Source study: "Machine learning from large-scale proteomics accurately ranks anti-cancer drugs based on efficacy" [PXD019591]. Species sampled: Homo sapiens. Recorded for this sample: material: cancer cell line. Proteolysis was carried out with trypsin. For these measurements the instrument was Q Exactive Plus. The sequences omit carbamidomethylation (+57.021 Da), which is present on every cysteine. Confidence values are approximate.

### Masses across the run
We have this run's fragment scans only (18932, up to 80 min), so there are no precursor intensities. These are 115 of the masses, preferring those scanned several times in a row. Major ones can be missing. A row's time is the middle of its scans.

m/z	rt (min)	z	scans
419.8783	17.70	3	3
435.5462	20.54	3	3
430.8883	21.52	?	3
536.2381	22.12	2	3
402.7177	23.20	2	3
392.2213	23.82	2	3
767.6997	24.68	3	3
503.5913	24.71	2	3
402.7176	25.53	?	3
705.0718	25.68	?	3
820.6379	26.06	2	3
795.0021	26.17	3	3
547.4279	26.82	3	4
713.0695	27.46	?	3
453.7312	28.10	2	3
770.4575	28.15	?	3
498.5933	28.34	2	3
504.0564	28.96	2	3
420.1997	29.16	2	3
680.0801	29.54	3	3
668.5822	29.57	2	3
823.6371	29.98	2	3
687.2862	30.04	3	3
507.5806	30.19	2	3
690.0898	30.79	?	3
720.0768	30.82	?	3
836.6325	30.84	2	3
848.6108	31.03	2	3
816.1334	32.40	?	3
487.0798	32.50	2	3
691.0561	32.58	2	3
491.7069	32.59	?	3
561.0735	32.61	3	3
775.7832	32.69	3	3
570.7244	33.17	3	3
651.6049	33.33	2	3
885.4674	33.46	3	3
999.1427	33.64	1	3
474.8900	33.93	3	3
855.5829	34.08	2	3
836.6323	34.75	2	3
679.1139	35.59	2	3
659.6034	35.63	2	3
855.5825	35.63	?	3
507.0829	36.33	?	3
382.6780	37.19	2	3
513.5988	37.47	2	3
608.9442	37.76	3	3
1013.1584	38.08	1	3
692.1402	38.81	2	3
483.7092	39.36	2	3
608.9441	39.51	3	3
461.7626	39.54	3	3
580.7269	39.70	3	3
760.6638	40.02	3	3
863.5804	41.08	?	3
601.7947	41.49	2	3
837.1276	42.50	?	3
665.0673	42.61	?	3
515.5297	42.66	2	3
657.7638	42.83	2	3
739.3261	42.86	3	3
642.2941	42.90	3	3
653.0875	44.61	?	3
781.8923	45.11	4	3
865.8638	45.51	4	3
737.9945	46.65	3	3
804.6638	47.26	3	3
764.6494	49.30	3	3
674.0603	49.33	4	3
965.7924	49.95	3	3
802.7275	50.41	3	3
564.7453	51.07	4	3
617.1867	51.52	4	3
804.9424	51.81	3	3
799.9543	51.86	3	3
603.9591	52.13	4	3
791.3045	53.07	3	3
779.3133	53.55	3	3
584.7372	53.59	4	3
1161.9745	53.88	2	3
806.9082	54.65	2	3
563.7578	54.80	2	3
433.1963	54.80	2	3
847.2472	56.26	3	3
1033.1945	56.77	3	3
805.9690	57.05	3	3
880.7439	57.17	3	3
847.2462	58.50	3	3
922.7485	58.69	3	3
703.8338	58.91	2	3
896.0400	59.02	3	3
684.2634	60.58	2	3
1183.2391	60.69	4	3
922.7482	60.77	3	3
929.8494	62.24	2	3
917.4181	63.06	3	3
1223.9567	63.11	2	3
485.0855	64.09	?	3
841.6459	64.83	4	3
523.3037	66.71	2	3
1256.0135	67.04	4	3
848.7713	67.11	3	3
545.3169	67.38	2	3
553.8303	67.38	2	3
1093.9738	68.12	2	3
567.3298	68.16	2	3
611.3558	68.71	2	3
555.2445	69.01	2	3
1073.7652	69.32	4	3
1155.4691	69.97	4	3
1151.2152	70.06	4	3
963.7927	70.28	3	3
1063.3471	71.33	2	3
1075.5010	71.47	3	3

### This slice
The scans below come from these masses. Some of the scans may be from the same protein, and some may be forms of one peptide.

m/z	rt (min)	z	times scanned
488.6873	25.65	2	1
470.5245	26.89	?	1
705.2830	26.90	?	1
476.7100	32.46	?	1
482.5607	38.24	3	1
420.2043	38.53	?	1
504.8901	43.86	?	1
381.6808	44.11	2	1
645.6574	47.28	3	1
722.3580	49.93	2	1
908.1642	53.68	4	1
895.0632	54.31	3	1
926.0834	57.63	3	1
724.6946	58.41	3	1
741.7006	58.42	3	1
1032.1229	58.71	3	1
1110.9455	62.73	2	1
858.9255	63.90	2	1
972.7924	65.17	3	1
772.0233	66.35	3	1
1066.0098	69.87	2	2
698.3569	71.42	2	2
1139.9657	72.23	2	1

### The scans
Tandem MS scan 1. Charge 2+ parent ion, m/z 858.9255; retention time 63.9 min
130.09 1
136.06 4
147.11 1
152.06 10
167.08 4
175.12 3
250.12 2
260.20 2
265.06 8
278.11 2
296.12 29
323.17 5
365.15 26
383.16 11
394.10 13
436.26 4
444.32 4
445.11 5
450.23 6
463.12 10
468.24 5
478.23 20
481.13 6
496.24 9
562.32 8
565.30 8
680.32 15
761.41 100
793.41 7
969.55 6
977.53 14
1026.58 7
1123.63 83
Peak assignments: y1 +K at 147.11; y2 +I at 260.20; y4 +IA at 444.32; y9 at 969.55; y10 +G at 1026.58; y11 +P at 1123.63; y11^2+ at 562.32; b2 +S[Phospho]P at 265.06; b3 +E at 394.10; b4 +S at 481.13; y1-17 at 130.09; b2-98 at 167.08; b3-98 at 296.12; b4-98 at 383.16; b4-18 at 463.12; b5-98 at 496.24; int PGPA at 323.17; int PGPAL at 436.26; int PGPALE at 565.30
Rank 1: S[Phospho]PESLPGPALEDIAIK
Conf.: 99%
Protein: Microtubule-associated protein 1A (MAP1A, P78559)

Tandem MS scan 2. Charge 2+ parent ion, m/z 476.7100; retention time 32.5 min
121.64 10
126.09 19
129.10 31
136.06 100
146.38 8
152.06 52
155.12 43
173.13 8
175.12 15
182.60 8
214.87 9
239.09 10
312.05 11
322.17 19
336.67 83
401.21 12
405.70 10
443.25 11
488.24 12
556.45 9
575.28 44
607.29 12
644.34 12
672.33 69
Peak assignments: y1 +R at 175.12; y3 +PE at 401.21; y4 +S at 488.24; y5 +S at 575.28; y6 +P at 672.33; y6^2+ at 336.67
Rank 1: S[Phospho]LPSSPER
Conf.: 99%
Protein: Protein phosphatase 1 regulatory subunit 3D (PPP1R3D, O95685)

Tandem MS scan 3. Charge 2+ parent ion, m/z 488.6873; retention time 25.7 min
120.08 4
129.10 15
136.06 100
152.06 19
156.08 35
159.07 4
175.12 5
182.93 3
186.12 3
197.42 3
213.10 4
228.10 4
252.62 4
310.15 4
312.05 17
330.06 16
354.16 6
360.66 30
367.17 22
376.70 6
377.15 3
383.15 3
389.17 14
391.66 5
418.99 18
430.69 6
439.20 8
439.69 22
Peak assignments: y1 +H at 156.08; y2 +G at 213.10; y3 +P at 310.15; y4 +G at 367.17; y5^2+ +H at 252.62; b2 +TG at 159.07; y7-98^2+ at 360.66; y8-98^2+ at 389.17; b3-98 at 228.10; prec-98^2+ at 439.69; immonium F at 120.08
Rank 1: TGS[Phospho]FHGPGH
Conf.: 99%
Protein: Rho GTPase-activating protein 7 (DLC1, Q96QB1)

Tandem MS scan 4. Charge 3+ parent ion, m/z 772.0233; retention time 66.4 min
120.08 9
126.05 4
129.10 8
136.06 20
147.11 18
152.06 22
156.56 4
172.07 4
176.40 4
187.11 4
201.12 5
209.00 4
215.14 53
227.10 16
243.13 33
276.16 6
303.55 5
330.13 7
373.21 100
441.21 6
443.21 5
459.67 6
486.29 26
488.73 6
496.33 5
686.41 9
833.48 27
Peak assignments: y1 +K at 147.11; y2 +E at 276.16; y3 +P at 373.21; y3^2+ at 187.11; y4 +L at 486.29; y6 +TV at 686.41; y7 +F at 833.48; b2 +IE at 243.13; b4 +EA at 443.21; y1-18 at 129.10; a2 at 215.14; int TV at 201.12; int PE at 227.10; int EEA at 330.13; immonium F at 120.08
Rank 1: IEEAMDGSET[Phospho]PQLFTVLPEK
Conf.: 75%
Lower-ranked matches: IEEAMDGS[Phospho]ETPQLFTVLPEK [15%]
Protein: Splicing factor 3B subunit 2 (SF3B2, Q13435)

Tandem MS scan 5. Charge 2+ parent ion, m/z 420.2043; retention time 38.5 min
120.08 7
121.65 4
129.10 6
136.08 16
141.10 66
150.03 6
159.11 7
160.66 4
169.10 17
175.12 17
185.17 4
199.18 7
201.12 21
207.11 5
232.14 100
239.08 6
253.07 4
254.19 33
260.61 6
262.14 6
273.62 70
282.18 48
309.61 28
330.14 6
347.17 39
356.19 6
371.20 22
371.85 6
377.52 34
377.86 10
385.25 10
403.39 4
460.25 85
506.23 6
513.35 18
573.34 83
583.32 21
Peak assignments: y1 +R at 175.12; y2 +G at 232.14; y3 +D at 347.17; y4 +L at 460.25; y5 +I at 573.34; b2-98 at 169.10; b3-98 at 282.18; a2 at 239.08
Rank 1: S[Phospho]VILDGR
Conf.: 99%
Protein: Rho GTPase-activating protein 31 (ARHGAP31, Q2M1Z3)

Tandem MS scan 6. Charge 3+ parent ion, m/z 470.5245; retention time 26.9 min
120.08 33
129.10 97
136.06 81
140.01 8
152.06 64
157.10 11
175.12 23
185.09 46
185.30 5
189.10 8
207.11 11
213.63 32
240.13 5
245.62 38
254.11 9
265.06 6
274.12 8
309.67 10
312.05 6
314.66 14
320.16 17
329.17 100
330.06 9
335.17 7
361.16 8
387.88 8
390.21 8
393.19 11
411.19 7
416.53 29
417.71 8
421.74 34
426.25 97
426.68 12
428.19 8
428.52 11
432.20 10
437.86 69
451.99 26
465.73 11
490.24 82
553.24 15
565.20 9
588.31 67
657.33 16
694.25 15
Peak assignments: y1 +R at 175.12; y3 +M[Oxidation]A at 393.19; y4 +P at 490.24; y4^2+ at 245.62; y5^2+ +K at 309.67; y7^2+ +SE at 417.71; y4-64 at 426.25; y4-64^2+ at 213.63; b5-98 at 565.20; b6-98 at 694.25; a1 at 140.01; prec-98^3+ at 437.86; immonium F at 120.08
Rank 1: S[Phospho]FTCSEKPM[Oxidation]AR
Conf.: 70%
Lower-ranked matches: SFT[Phospho]CSEKPM[Oxidation]AR [20%]; SFTCS[Phospho]EKPM[Oxidation]AR [10%]
Protein: Rho guanine nucleotide exchange factor 17 (ARHGEF17, Q96PE2)

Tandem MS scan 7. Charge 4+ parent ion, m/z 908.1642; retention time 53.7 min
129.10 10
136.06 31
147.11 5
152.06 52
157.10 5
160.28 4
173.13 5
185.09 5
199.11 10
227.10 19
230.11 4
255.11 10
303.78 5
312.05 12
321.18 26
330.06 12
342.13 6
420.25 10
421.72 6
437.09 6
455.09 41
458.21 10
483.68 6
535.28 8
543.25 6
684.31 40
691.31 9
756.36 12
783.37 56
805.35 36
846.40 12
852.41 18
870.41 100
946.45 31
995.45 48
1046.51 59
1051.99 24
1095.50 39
Peak assignments: y1 +K at 147.11; y3 +SS at 321.18; y4 +V at 420.25; y5 +D at 535.28; y18^2+ at 995.45; y19^2+ +L at 1051.99; y20^2+ +S at 1095.50; b3 +DRW at 458.21; b5 +PE at 684.31; b6 +V at 783.37; b7 +S at 870.41; y1-18 at 129.10; y16-98^2+ at 846.40; y18-98^2+ at 946.45; y20-98^2+ at 1046.51; b2-17 at 255.11; b7-18 at 852.41; int SP-28 at 157.10; int SP at 185.09; int PE-28 at 199.11; int PE at 227.10; int TQ at 230.11; int PED at 342.13
Rank 1: DRWPEVSPEDTQSLSLSEES[Phospho]PSKETSLDVSSK
Conf.: 35%
Lower-ranked matches: DRWPEVSPEDTQSLSLSEESPSKETS[Phospho]LDVSSK [20%]; DRWPEVSPEDTQSLSLSEESPS[Phospho]KETSLDVSSK [15%]; DRWPEVSPEDTQSLSLSEESPSKET[Phospho]SLDVSSK [10%]; none of these [20%]
Protein: Microtubule-associated protein 1A (MAP1A, P78559), if the peptide is right

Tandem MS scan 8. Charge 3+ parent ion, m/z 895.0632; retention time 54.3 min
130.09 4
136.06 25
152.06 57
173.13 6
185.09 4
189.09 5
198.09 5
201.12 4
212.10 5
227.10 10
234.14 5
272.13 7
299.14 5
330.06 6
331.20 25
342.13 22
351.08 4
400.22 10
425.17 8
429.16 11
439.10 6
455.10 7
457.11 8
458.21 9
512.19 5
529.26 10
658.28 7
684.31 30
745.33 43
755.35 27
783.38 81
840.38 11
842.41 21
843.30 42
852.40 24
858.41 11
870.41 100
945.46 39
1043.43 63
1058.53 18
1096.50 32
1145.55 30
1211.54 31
Peak assignments: y2 +SK at 234.14; y3 +P at 331.20; y7 at 843.30; y9 +SL at 1043.43; b2 +DR at 272.13; b3 +W at 458.21; b5 +PE at 684.31; b6 +V at 783.38; b7 +S at 870.41; b9 +PE at 1096.50; b10 +D at 1211.54; y1-17 at 130.09; y4-98 at 400.22; y5-98 at 529.26; y7-98 at 745.33; y8-98 at 858.41; y9-98 at 945.46; y10-98 at 1058.53; y11-98 at 1145.55; b7-18 at 852.40; a7 at 842.41; int SL-28 at 173.13; int SP at 185.09; int SL at 201.12; int PE at 227.10; int PED at 342.13
Rank 1: DRWPEVSPEDTQSLSLSEES[Phospho]PSK
Conf.: 98%
Protein: Microtubule-associated protein 1A (MAP1A, P78559)

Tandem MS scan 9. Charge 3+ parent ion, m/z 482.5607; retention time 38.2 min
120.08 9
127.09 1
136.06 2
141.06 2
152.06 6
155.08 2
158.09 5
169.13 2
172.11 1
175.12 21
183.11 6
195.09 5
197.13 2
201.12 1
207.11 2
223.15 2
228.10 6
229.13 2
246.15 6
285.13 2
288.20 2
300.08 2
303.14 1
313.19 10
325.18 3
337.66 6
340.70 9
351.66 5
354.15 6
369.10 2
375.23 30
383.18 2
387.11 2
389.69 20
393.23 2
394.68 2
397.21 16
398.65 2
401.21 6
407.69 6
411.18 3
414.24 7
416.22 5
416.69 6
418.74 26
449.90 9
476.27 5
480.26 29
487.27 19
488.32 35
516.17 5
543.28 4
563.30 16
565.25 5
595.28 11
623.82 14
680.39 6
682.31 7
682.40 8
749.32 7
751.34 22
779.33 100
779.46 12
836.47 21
Compared with scan 3, the neutral mass is about 469.30 Da heavier. Moved by the same mass, divided by the ion's charge: scan 3's y2 to 682.40 (y6 here), y3 to 779.46 (y7 here), y4 to 836.47 (y8 here), y5^2+ to 487.27 (y9^2+ here).
Peak assignments: y1 +R at 175.12; y2 +L at 288.20; y3 +S at 375.23; y4 +I at 488.32; y5^2+ +H at 313.19; y6 +G at 682.40; y7 +P at 779.46; y8 +G at 836.47; y8^2+ at 418.74; y9^2+ +H at 487.27; y1-17 at 158.09; y12-98^2+ at 623.82; b2-18 at 141.06; b3-98 at 228.10; b6-98^2+ at 285.13; prec-98^3+ at 449.90; immonium F at 120.08
Rank 1: TGS[Phospho]FHGPGHISLR
Conf.: 90%
Lower-ranked matches: T[Phospho]GSFHGPGHISLR [10%]
Protein: Rho GTPase-activating protein 7 (DLC1, Q96QB1)

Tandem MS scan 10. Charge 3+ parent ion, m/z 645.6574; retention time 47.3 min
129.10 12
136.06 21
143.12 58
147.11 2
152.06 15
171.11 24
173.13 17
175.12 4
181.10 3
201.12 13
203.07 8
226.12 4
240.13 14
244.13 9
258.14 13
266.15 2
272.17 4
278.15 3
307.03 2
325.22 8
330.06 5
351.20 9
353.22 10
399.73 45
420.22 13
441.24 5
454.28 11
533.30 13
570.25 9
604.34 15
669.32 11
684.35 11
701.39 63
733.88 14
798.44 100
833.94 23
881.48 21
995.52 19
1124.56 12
Peak assignments: y1 +R at 175.12; y4 +SGT at 420.22; y5 +L at 533.30; y6 +A at 604.34; y7 +P at 701.39; y7^2+ at 351.20; y8 +P at 798.44; y8^2+ at 399.73; b2 +GL at 171.11; b3 +S at 258.14; y9-98 at 881.48; y9-98^2+ at 441.24; y10-98 at 995.52; y11-98 at 1124.56; y13-98^2+ at 684.35; y14-98^2+ at 733.88; y16-98^2+ at 833.94; b3-18 at 240.13; b4-18 at 353.22; a2 at 143.12; int LS-28 at 173.13; int LS at 201.12; int DK at 244.13; int PPA at 266.15
Rank 1: GLSLVDKENT[Phospho]PPALSGTR
Conf.: 99%
Protein: Ribonucleoside-diphosphate reductase subunit M2 (RRM2, P31350)

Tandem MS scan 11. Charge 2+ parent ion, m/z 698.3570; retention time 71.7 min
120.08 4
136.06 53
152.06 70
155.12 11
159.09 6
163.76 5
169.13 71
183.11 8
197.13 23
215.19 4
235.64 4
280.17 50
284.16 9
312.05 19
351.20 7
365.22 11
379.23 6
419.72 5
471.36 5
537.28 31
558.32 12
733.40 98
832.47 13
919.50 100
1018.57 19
Peak assignments: y3 +GFK at 351.20; y4 +W at 537.28; y6 +PV at 733.40; y7 +V at 832.47; y8 +S at 919.50; y9 +V at 1018.57; y10^2+ +P at 558.32; b2-98 at 183.11; b3-98 at 280.17; b4-98 at 379.23; int PV-28 at 169.13; int PV at 197.13; int PVS at 284.16; immonium F at 120.08; immonium W at 159.09
Rank 1: S[Phospho]LPVSVPVWGFK
Conf.: 99%
Protein: Proline-rich AKT1 substrate 1 (AKT1S1, Q96B36)

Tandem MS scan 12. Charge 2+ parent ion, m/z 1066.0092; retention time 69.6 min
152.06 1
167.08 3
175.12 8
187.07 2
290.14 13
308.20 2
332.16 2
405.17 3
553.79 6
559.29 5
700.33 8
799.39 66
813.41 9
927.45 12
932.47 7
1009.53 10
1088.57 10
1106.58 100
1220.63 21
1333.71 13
Peak assignments: y1 +R at 175.12; y2 +D at 290.14; y3 +D at 405.17; y7 at 799.39; y9 +PL at 1009.53; y10 +P at 1106.58; y10^2+ at 553.79; y11 +N at 1220.63; y12 +L at 1333.71; b2 +GE at 187.07; y10-18 at 1088.57; b7-98 at 700.33; b8-98 at 813.41; b9-98 at 927.45; int PPL at 308.20; int PSF at 332.16; int PSFLN at 559.29
Rank 1: GELS[Phospho]PSFLNPPLPPSIDDR
Conf.: 90%
Lower-ranked matches: GELSPS[Phospho]FLNPPLPPSIDDR [5%]
Protein: Microtubule-associated protein 1A (MAP1A, P78559)

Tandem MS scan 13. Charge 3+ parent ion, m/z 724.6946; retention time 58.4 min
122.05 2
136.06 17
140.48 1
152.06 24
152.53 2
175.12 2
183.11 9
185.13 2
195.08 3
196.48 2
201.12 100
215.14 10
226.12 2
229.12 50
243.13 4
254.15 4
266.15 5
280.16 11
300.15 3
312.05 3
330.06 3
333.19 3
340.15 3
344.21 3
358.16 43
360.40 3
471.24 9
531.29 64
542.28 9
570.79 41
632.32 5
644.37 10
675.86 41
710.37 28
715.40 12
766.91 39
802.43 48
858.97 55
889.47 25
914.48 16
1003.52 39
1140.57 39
Peak assignments: y1 +R at 175.12; y3 +TG at 333.19; y5 +PT at 531.29; y5^2+ at 266.15; y6 +L at 644.37; y7 +A at 715.40; y8 +S at 802.43; y9 +S at 889.47; y10 +N at 1003.52; y11 +H at 1140.57; y11^2+ at 570.79; y13^2+ +PI at 675.86; b2 +DL at 229.12; b3 +E at 358.16; b4 +L at 471.24; b5 +A at 542.28; y14-98^2+ at 710.37; y15-98^2+ at 766.91; y17-98^2+ at 858.97; b3-18 at 340.15; a2 at 201.12; int LA at 185.13; int LE-28 at 215.14; int LE at 243.13; int PTT at 300.15
Rank 1: DLELALS[Phospho]PIHNSSALPTTGR
Conf.: 99%
Protein: Serine/threonine-protein kinase greatwall (MASTL, Q96GX5)

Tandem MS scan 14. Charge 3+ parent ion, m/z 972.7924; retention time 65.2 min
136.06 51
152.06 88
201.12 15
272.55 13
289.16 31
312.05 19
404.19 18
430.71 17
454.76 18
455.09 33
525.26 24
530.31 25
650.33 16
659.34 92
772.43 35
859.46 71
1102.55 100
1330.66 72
Peak assignments: y2 +NR at 289.16; y4 +QL at 530.31; y5 +E at 659.34; y6 +I at 772.43; y7 +S at 859.46; y9 +DQ at 1102.55; y11 +DI at 1330.66; b6 at 525.26; int LS at 201.12
Rank 1: GAGPELSTGPSPGS[Phospho]PTLDIDQSIEQLNR
Conf.: 40%
Lower-ranked matches: GAGPELSTGPS[Phospho]PGSPTLDIDQSIEQLNR [35%]; GAGPELS[Phospho]TGPSPGSPTLDIDQSIEQLNR [5%]; none of these [20%]
Protein: Tensin-3 (TNS3, Q68CZ2)

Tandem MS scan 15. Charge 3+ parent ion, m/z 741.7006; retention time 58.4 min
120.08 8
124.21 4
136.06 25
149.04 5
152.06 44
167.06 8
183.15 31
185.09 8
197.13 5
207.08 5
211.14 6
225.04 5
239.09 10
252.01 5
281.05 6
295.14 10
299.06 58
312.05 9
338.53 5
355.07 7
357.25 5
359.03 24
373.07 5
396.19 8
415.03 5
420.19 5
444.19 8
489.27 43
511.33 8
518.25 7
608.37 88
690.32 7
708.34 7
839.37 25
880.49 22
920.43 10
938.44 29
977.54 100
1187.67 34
Peak assignments: y3 +PLK at 357.25; y5 +PG at 511.33; y6 +P at 608.37; y9 +SAN at 880.49; y10 +P at 977.54; y10^2+ at 489.27; y12 +PL at 1187.67; b3-98 at 295.14; b4-98 at 396.19; b8-98 at 839.37; b9-98 at 938.44; int PL-28 at 183.15; int PS at 185.09; int VP at 197.13; int PL at 211.14; int PSQM at 444.19
Rank 1: S[Phospho]PQTPSQMVPLPSANPPGPLK
Conf.: 50%
Lower-ranked matches: SPQT[Phospho]PSQMVPLPSANPPGPLK [35%]; SPQTPS[Phospho]QMVPLPSANPPGPLK [15%]
Protein: B-cell CLL/lymphoma 9-like protein (BCL9L, Q86UU0)

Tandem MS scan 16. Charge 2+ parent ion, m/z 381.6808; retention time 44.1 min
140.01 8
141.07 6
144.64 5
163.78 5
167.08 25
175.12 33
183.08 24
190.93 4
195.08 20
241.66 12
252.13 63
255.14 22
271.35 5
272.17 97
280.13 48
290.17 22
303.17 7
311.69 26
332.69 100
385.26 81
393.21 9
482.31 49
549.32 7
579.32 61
Peak assignments: no ion series assigned
Rank 1: no reliable match

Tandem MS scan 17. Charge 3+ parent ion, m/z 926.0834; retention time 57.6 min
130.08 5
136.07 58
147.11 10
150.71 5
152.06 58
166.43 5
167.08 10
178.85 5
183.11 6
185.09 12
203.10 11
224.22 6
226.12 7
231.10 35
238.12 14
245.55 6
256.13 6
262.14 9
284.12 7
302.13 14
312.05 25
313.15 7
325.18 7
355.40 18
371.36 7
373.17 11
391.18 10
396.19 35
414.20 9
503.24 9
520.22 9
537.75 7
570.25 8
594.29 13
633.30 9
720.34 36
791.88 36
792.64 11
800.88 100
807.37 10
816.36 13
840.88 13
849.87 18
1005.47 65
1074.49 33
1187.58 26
Peak assignments: y1 +K at 147.11; y2 +D at 262.14; y3 +E at 391.18; y4 +E at 520.22; y5 +L at 633.30; y6 +S at 720.34; y7 +S at 807.37; y9 +PT at 1005.47; y9^2+ at 503.24; y16^2+ at 849.87; b2 +TE at 231.10; b3 +A at 302.13; b8 at 816.36; y1-17 at 130.08; y3-18 at 373.17; y10-98 at 1074.49; y10-98^2+ at 537.75; y11-98 at 1187.58; y11-98^2+ at 594.29; y16-98^2+ at 800.88; y16-18^2+ at 840.88; b3-18 at 284.12; b6-18 at 570.25; a2 at 203.10; int PS-18 at 167.08; int PS at 185.09; int PSA-18 at 238.12; int PSA at 256.13; int PSAG at 313.15; int QGLD at 414.20
Rank 1: TEATQGLDYVPSAGTIS[Phospho]PTSSLEEDK
Conf.: 99%
Protein: Microtubule-associated protein 1A (MAP1A, P78559)

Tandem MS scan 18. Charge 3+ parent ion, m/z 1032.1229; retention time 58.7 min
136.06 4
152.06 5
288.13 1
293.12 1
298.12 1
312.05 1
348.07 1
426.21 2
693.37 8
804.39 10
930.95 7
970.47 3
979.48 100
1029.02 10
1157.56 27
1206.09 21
Peak assignments: y7 at 693.37; y18^2+ at 930.95; y19^2+ +P at 979.48; y20^2+ +V at 1029.02; y22^2+ +PC at 1157.56; y23^2+ +P at 1206.09; y19-18^2+ at 970.47; b2-18 at 298.12; a2 at 288.13
Rank 1: EWGSGS[Phospho]PPCVPGPQEGLRPMSDSVGGAFR
Conf.: 45%
Lower-ranked matches: EWGS[Phospho]GSPPCVPGPQEGLRPMSDSVGGAFR [15%]; none of these [40%]
Protein: Rho guanine nucleotide exchange factor 17 (ARHGEF17, Q96PE2), if the peptide is right

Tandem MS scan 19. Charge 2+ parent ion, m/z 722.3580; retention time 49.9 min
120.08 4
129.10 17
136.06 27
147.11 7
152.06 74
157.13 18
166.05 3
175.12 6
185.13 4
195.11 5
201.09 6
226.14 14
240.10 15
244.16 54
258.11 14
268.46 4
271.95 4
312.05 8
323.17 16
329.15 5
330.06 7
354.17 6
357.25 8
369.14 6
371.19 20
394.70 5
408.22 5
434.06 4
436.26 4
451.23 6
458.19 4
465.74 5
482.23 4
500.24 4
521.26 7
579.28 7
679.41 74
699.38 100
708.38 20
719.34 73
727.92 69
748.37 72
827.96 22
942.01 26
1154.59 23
Peak assignments: no ion series assigned
Rank 1: unknown

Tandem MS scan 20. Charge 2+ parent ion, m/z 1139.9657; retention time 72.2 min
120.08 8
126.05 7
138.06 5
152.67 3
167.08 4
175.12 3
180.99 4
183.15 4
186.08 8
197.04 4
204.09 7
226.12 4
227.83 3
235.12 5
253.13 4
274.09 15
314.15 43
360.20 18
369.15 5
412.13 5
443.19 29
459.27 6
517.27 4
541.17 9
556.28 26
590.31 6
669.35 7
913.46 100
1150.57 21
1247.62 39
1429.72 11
Peak assignments: y1 +R at 175.12; y3 +GQ at 360.20; y4 +V at 459.27; y5 +M at 590.31; y8 +PPE at 913.46; b3 +S[Phospho]PF at 412.13; b4 +E at 541.17; y11-98 at 1150.57; y12-98 at 1247.62; b2-98 at 167.08; b3-98 at 314.15; b4-98 at 443.19; b5-98 at 556.28; b6-98 at 669.35; immonium F at 120.08
Rank 1: S[Phospho]PFEIIS[Phospho]PPAS[Phospho]PPEMVGQR
Conf.: 95%
Protein: Microtubule-associated protein 1A (MAP1A, P78559)

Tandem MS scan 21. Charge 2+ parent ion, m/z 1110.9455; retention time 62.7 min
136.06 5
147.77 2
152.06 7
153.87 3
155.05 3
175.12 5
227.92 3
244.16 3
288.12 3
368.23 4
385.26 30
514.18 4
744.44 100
Peak assignments: y1 +R at 175.12; y3 +PL at 385.26; y6 +PYV at 744.44; b3 +SEA at 288.12; y3-17 at 368.23; b5-18 at 514.18
Rank 1: SEAEDEDDEDY[Phospho]VPYVPLR
Conf.: 35%
Lower-ranked matches: S[Phospho]EAEDEDDEDYVPYVPLR [25%]; none of these [40%]
Protein: Probable ATP-dependent RNA helicase DDX41 (DDX41, Q9UJV9), if the peptide is right

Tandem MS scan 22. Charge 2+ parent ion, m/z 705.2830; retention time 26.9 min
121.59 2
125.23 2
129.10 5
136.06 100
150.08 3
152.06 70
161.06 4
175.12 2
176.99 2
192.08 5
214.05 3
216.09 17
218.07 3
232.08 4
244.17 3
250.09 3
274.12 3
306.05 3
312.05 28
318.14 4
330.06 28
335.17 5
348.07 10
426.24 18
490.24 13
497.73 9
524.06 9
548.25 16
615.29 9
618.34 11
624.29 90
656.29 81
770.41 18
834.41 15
Peak assignments: y1 +R at 175.12; y4 +PM[Oxidation]A at 490.24; y5 +K at 618.34; y7 +SE at 834.41; y8^2+ +C at 497.73; y9^2+ +T at 548.25; y4-64 at 426.24; y7-64 at 770.41; b3-98 at 318.14; prec-98^2+ at 656.29
Rank 1: S[Phospho]FTCSEKPM[Oxidation]AR
Conf.: 98%
Protein: Rho guanine nucleotide exchange factor 17 (ARHGEF17, Q96PE2)

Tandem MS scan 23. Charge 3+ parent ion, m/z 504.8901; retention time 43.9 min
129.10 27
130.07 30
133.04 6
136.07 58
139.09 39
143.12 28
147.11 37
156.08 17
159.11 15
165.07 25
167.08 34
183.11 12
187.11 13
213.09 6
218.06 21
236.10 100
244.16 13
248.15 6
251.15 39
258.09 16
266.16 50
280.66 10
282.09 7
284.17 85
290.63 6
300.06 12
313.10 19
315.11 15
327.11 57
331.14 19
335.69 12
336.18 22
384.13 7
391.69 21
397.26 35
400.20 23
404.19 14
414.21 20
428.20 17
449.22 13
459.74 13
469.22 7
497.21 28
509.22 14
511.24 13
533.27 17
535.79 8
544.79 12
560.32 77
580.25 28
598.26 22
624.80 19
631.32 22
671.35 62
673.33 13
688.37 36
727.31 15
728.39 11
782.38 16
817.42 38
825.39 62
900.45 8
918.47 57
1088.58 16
Peak assignments: y1 +K at 147.11; y2 +H at 284.17; y3 +L at 397.26; y4 +Y at 560.32; y4^2+ at 280.66; y5 +Q at 688.37; y6 +E at 817.42; y7 +T at 918.47; y7^2+ at 459.74; y9 +GL at 1088.58; y9^2+ at 544.79; y10^2+ +C at 624.80; y11^2+ +P at 673.33; y11^3+ at 449.22; y1-18 at 129.10; y2-18 at 266.16; y5-17 at 671.35; y5-17^2+ at 336.18; y6-18^2+ at 400.20; y7-18 at 900.45; y9-18^2+ at 535.79; b2-98 at 167.08; b3-98 at 327.11; b4-98 at 384.13; b5-98 at 497.21; b6-98 at 598.26; b7-98 at 727.31; int CG at 218.06; int LH at 251.15; int PC at 258.09; int PCG at 315.11; int CGL at 331.14; int YLH at 414.21; int PCGL at 428.20; immonium C(cam) at 133.04; immonium Y at 136.07
Rank 1: S[Phospho]PCGLTEQYLHK
Conf.: 99%
Protein: Microtubule-associated protein 1A (MAP1A, P78559)

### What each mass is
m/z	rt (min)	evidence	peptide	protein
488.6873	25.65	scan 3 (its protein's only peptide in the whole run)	TGS[Phospho]FHGPGH	DLC1 (rests on one peptide)
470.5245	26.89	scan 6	S[Phospho]FTCSEKPM[Oxidation]AR (site uncertain)	ARHGEF17
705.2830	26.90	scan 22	S[Phospho]FTCSEKPM[Oxidation]AR	ARHGEF17
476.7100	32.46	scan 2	S[Phospho]LPSSPER	PPP1R3D
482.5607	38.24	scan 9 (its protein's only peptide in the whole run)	TGS[Phospho]FHGPGHISLR (site uncertain)	DLC1 (rests on one peptide)
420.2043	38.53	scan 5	S[Phospho]VILDGR	ARHGAP31
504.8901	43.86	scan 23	S[Phospho]PCGLTEQYLHK	MAP1A
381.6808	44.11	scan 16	no label	-
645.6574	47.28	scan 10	GLSLVDKENT[Phospho]PPALSGTR	RRM2
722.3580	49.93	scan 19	no label	-
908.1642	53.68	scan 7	DRWPEVSPEDTQSLSLSEES[Phospho]PSKETSLDVSSK (only a guess)	MAP1A, if the peptide is right
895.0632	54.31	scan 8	DRWPEVSPEDTQSLSLSEES[Phospho]PSK	MAP1A
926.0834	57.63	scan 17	TEATQGLDYVPSAGTIS[Phospho]PTSSLEEDK	MAP1A
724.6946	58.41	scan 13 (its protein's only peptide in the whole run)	DLELALS[Phospho]PIHNSSALPTTGR	MASTL (rests on one peptide)
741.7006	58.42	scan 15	S[Phospho]PQTPSQMVPLPSANPPGPLK (site uncertain)	BCL9L
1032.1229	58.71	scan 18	EWGSGS[Phospho]PPCVPGPQEGLRPMSDSVGGAFR (only a guess)	ARHGEF17, if the peptide is right
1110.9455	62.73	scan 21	SEAEDEDDEDY[Phospho]VPYVPLR (only a guess)	DDX41, if the peptide is right
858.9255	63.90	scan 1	S[Phospho]PESLPGPALEDIAIK	MAP1A
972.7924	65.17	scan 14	GAGPELSTGPSPGS[Phospho]PTLDIDQSIEQLNR (site uncertain)	TNS3
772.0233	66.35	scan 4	IEEAMDGSET[Phospho]PQLFTVLPEK (site uncertain)	SF3B2
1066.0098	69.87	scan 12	GELS[Phospho]PSFLNPPLPPSIDDR (site uncertain)	MAP1A
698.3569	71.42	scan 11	S[Phospho]LPVSVPVWGFK	AKT1S1
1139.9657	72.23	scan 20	S[Phospho]PFEIIS[Phospho]PPAS[Phospho]PPEMVGQR	MAP1A

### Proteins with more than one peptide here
- Scans 1, 8, 12, 17, 20 and 23: 6 peptides of Microtubule-associated protein 1A (MAP1A, P78559). These scans cover residues 880-905, 1172-1206, 1326-1341, 1791-1809 and 2446-2464 of its 2803 residues. Scan 7 may belong here too.
- Scans 3 and 9: 2 peptides of Rho GTPase-activating protein 7 (DLC1, Q96QB1). These scans cover residues 840-852 of its 1528 residues.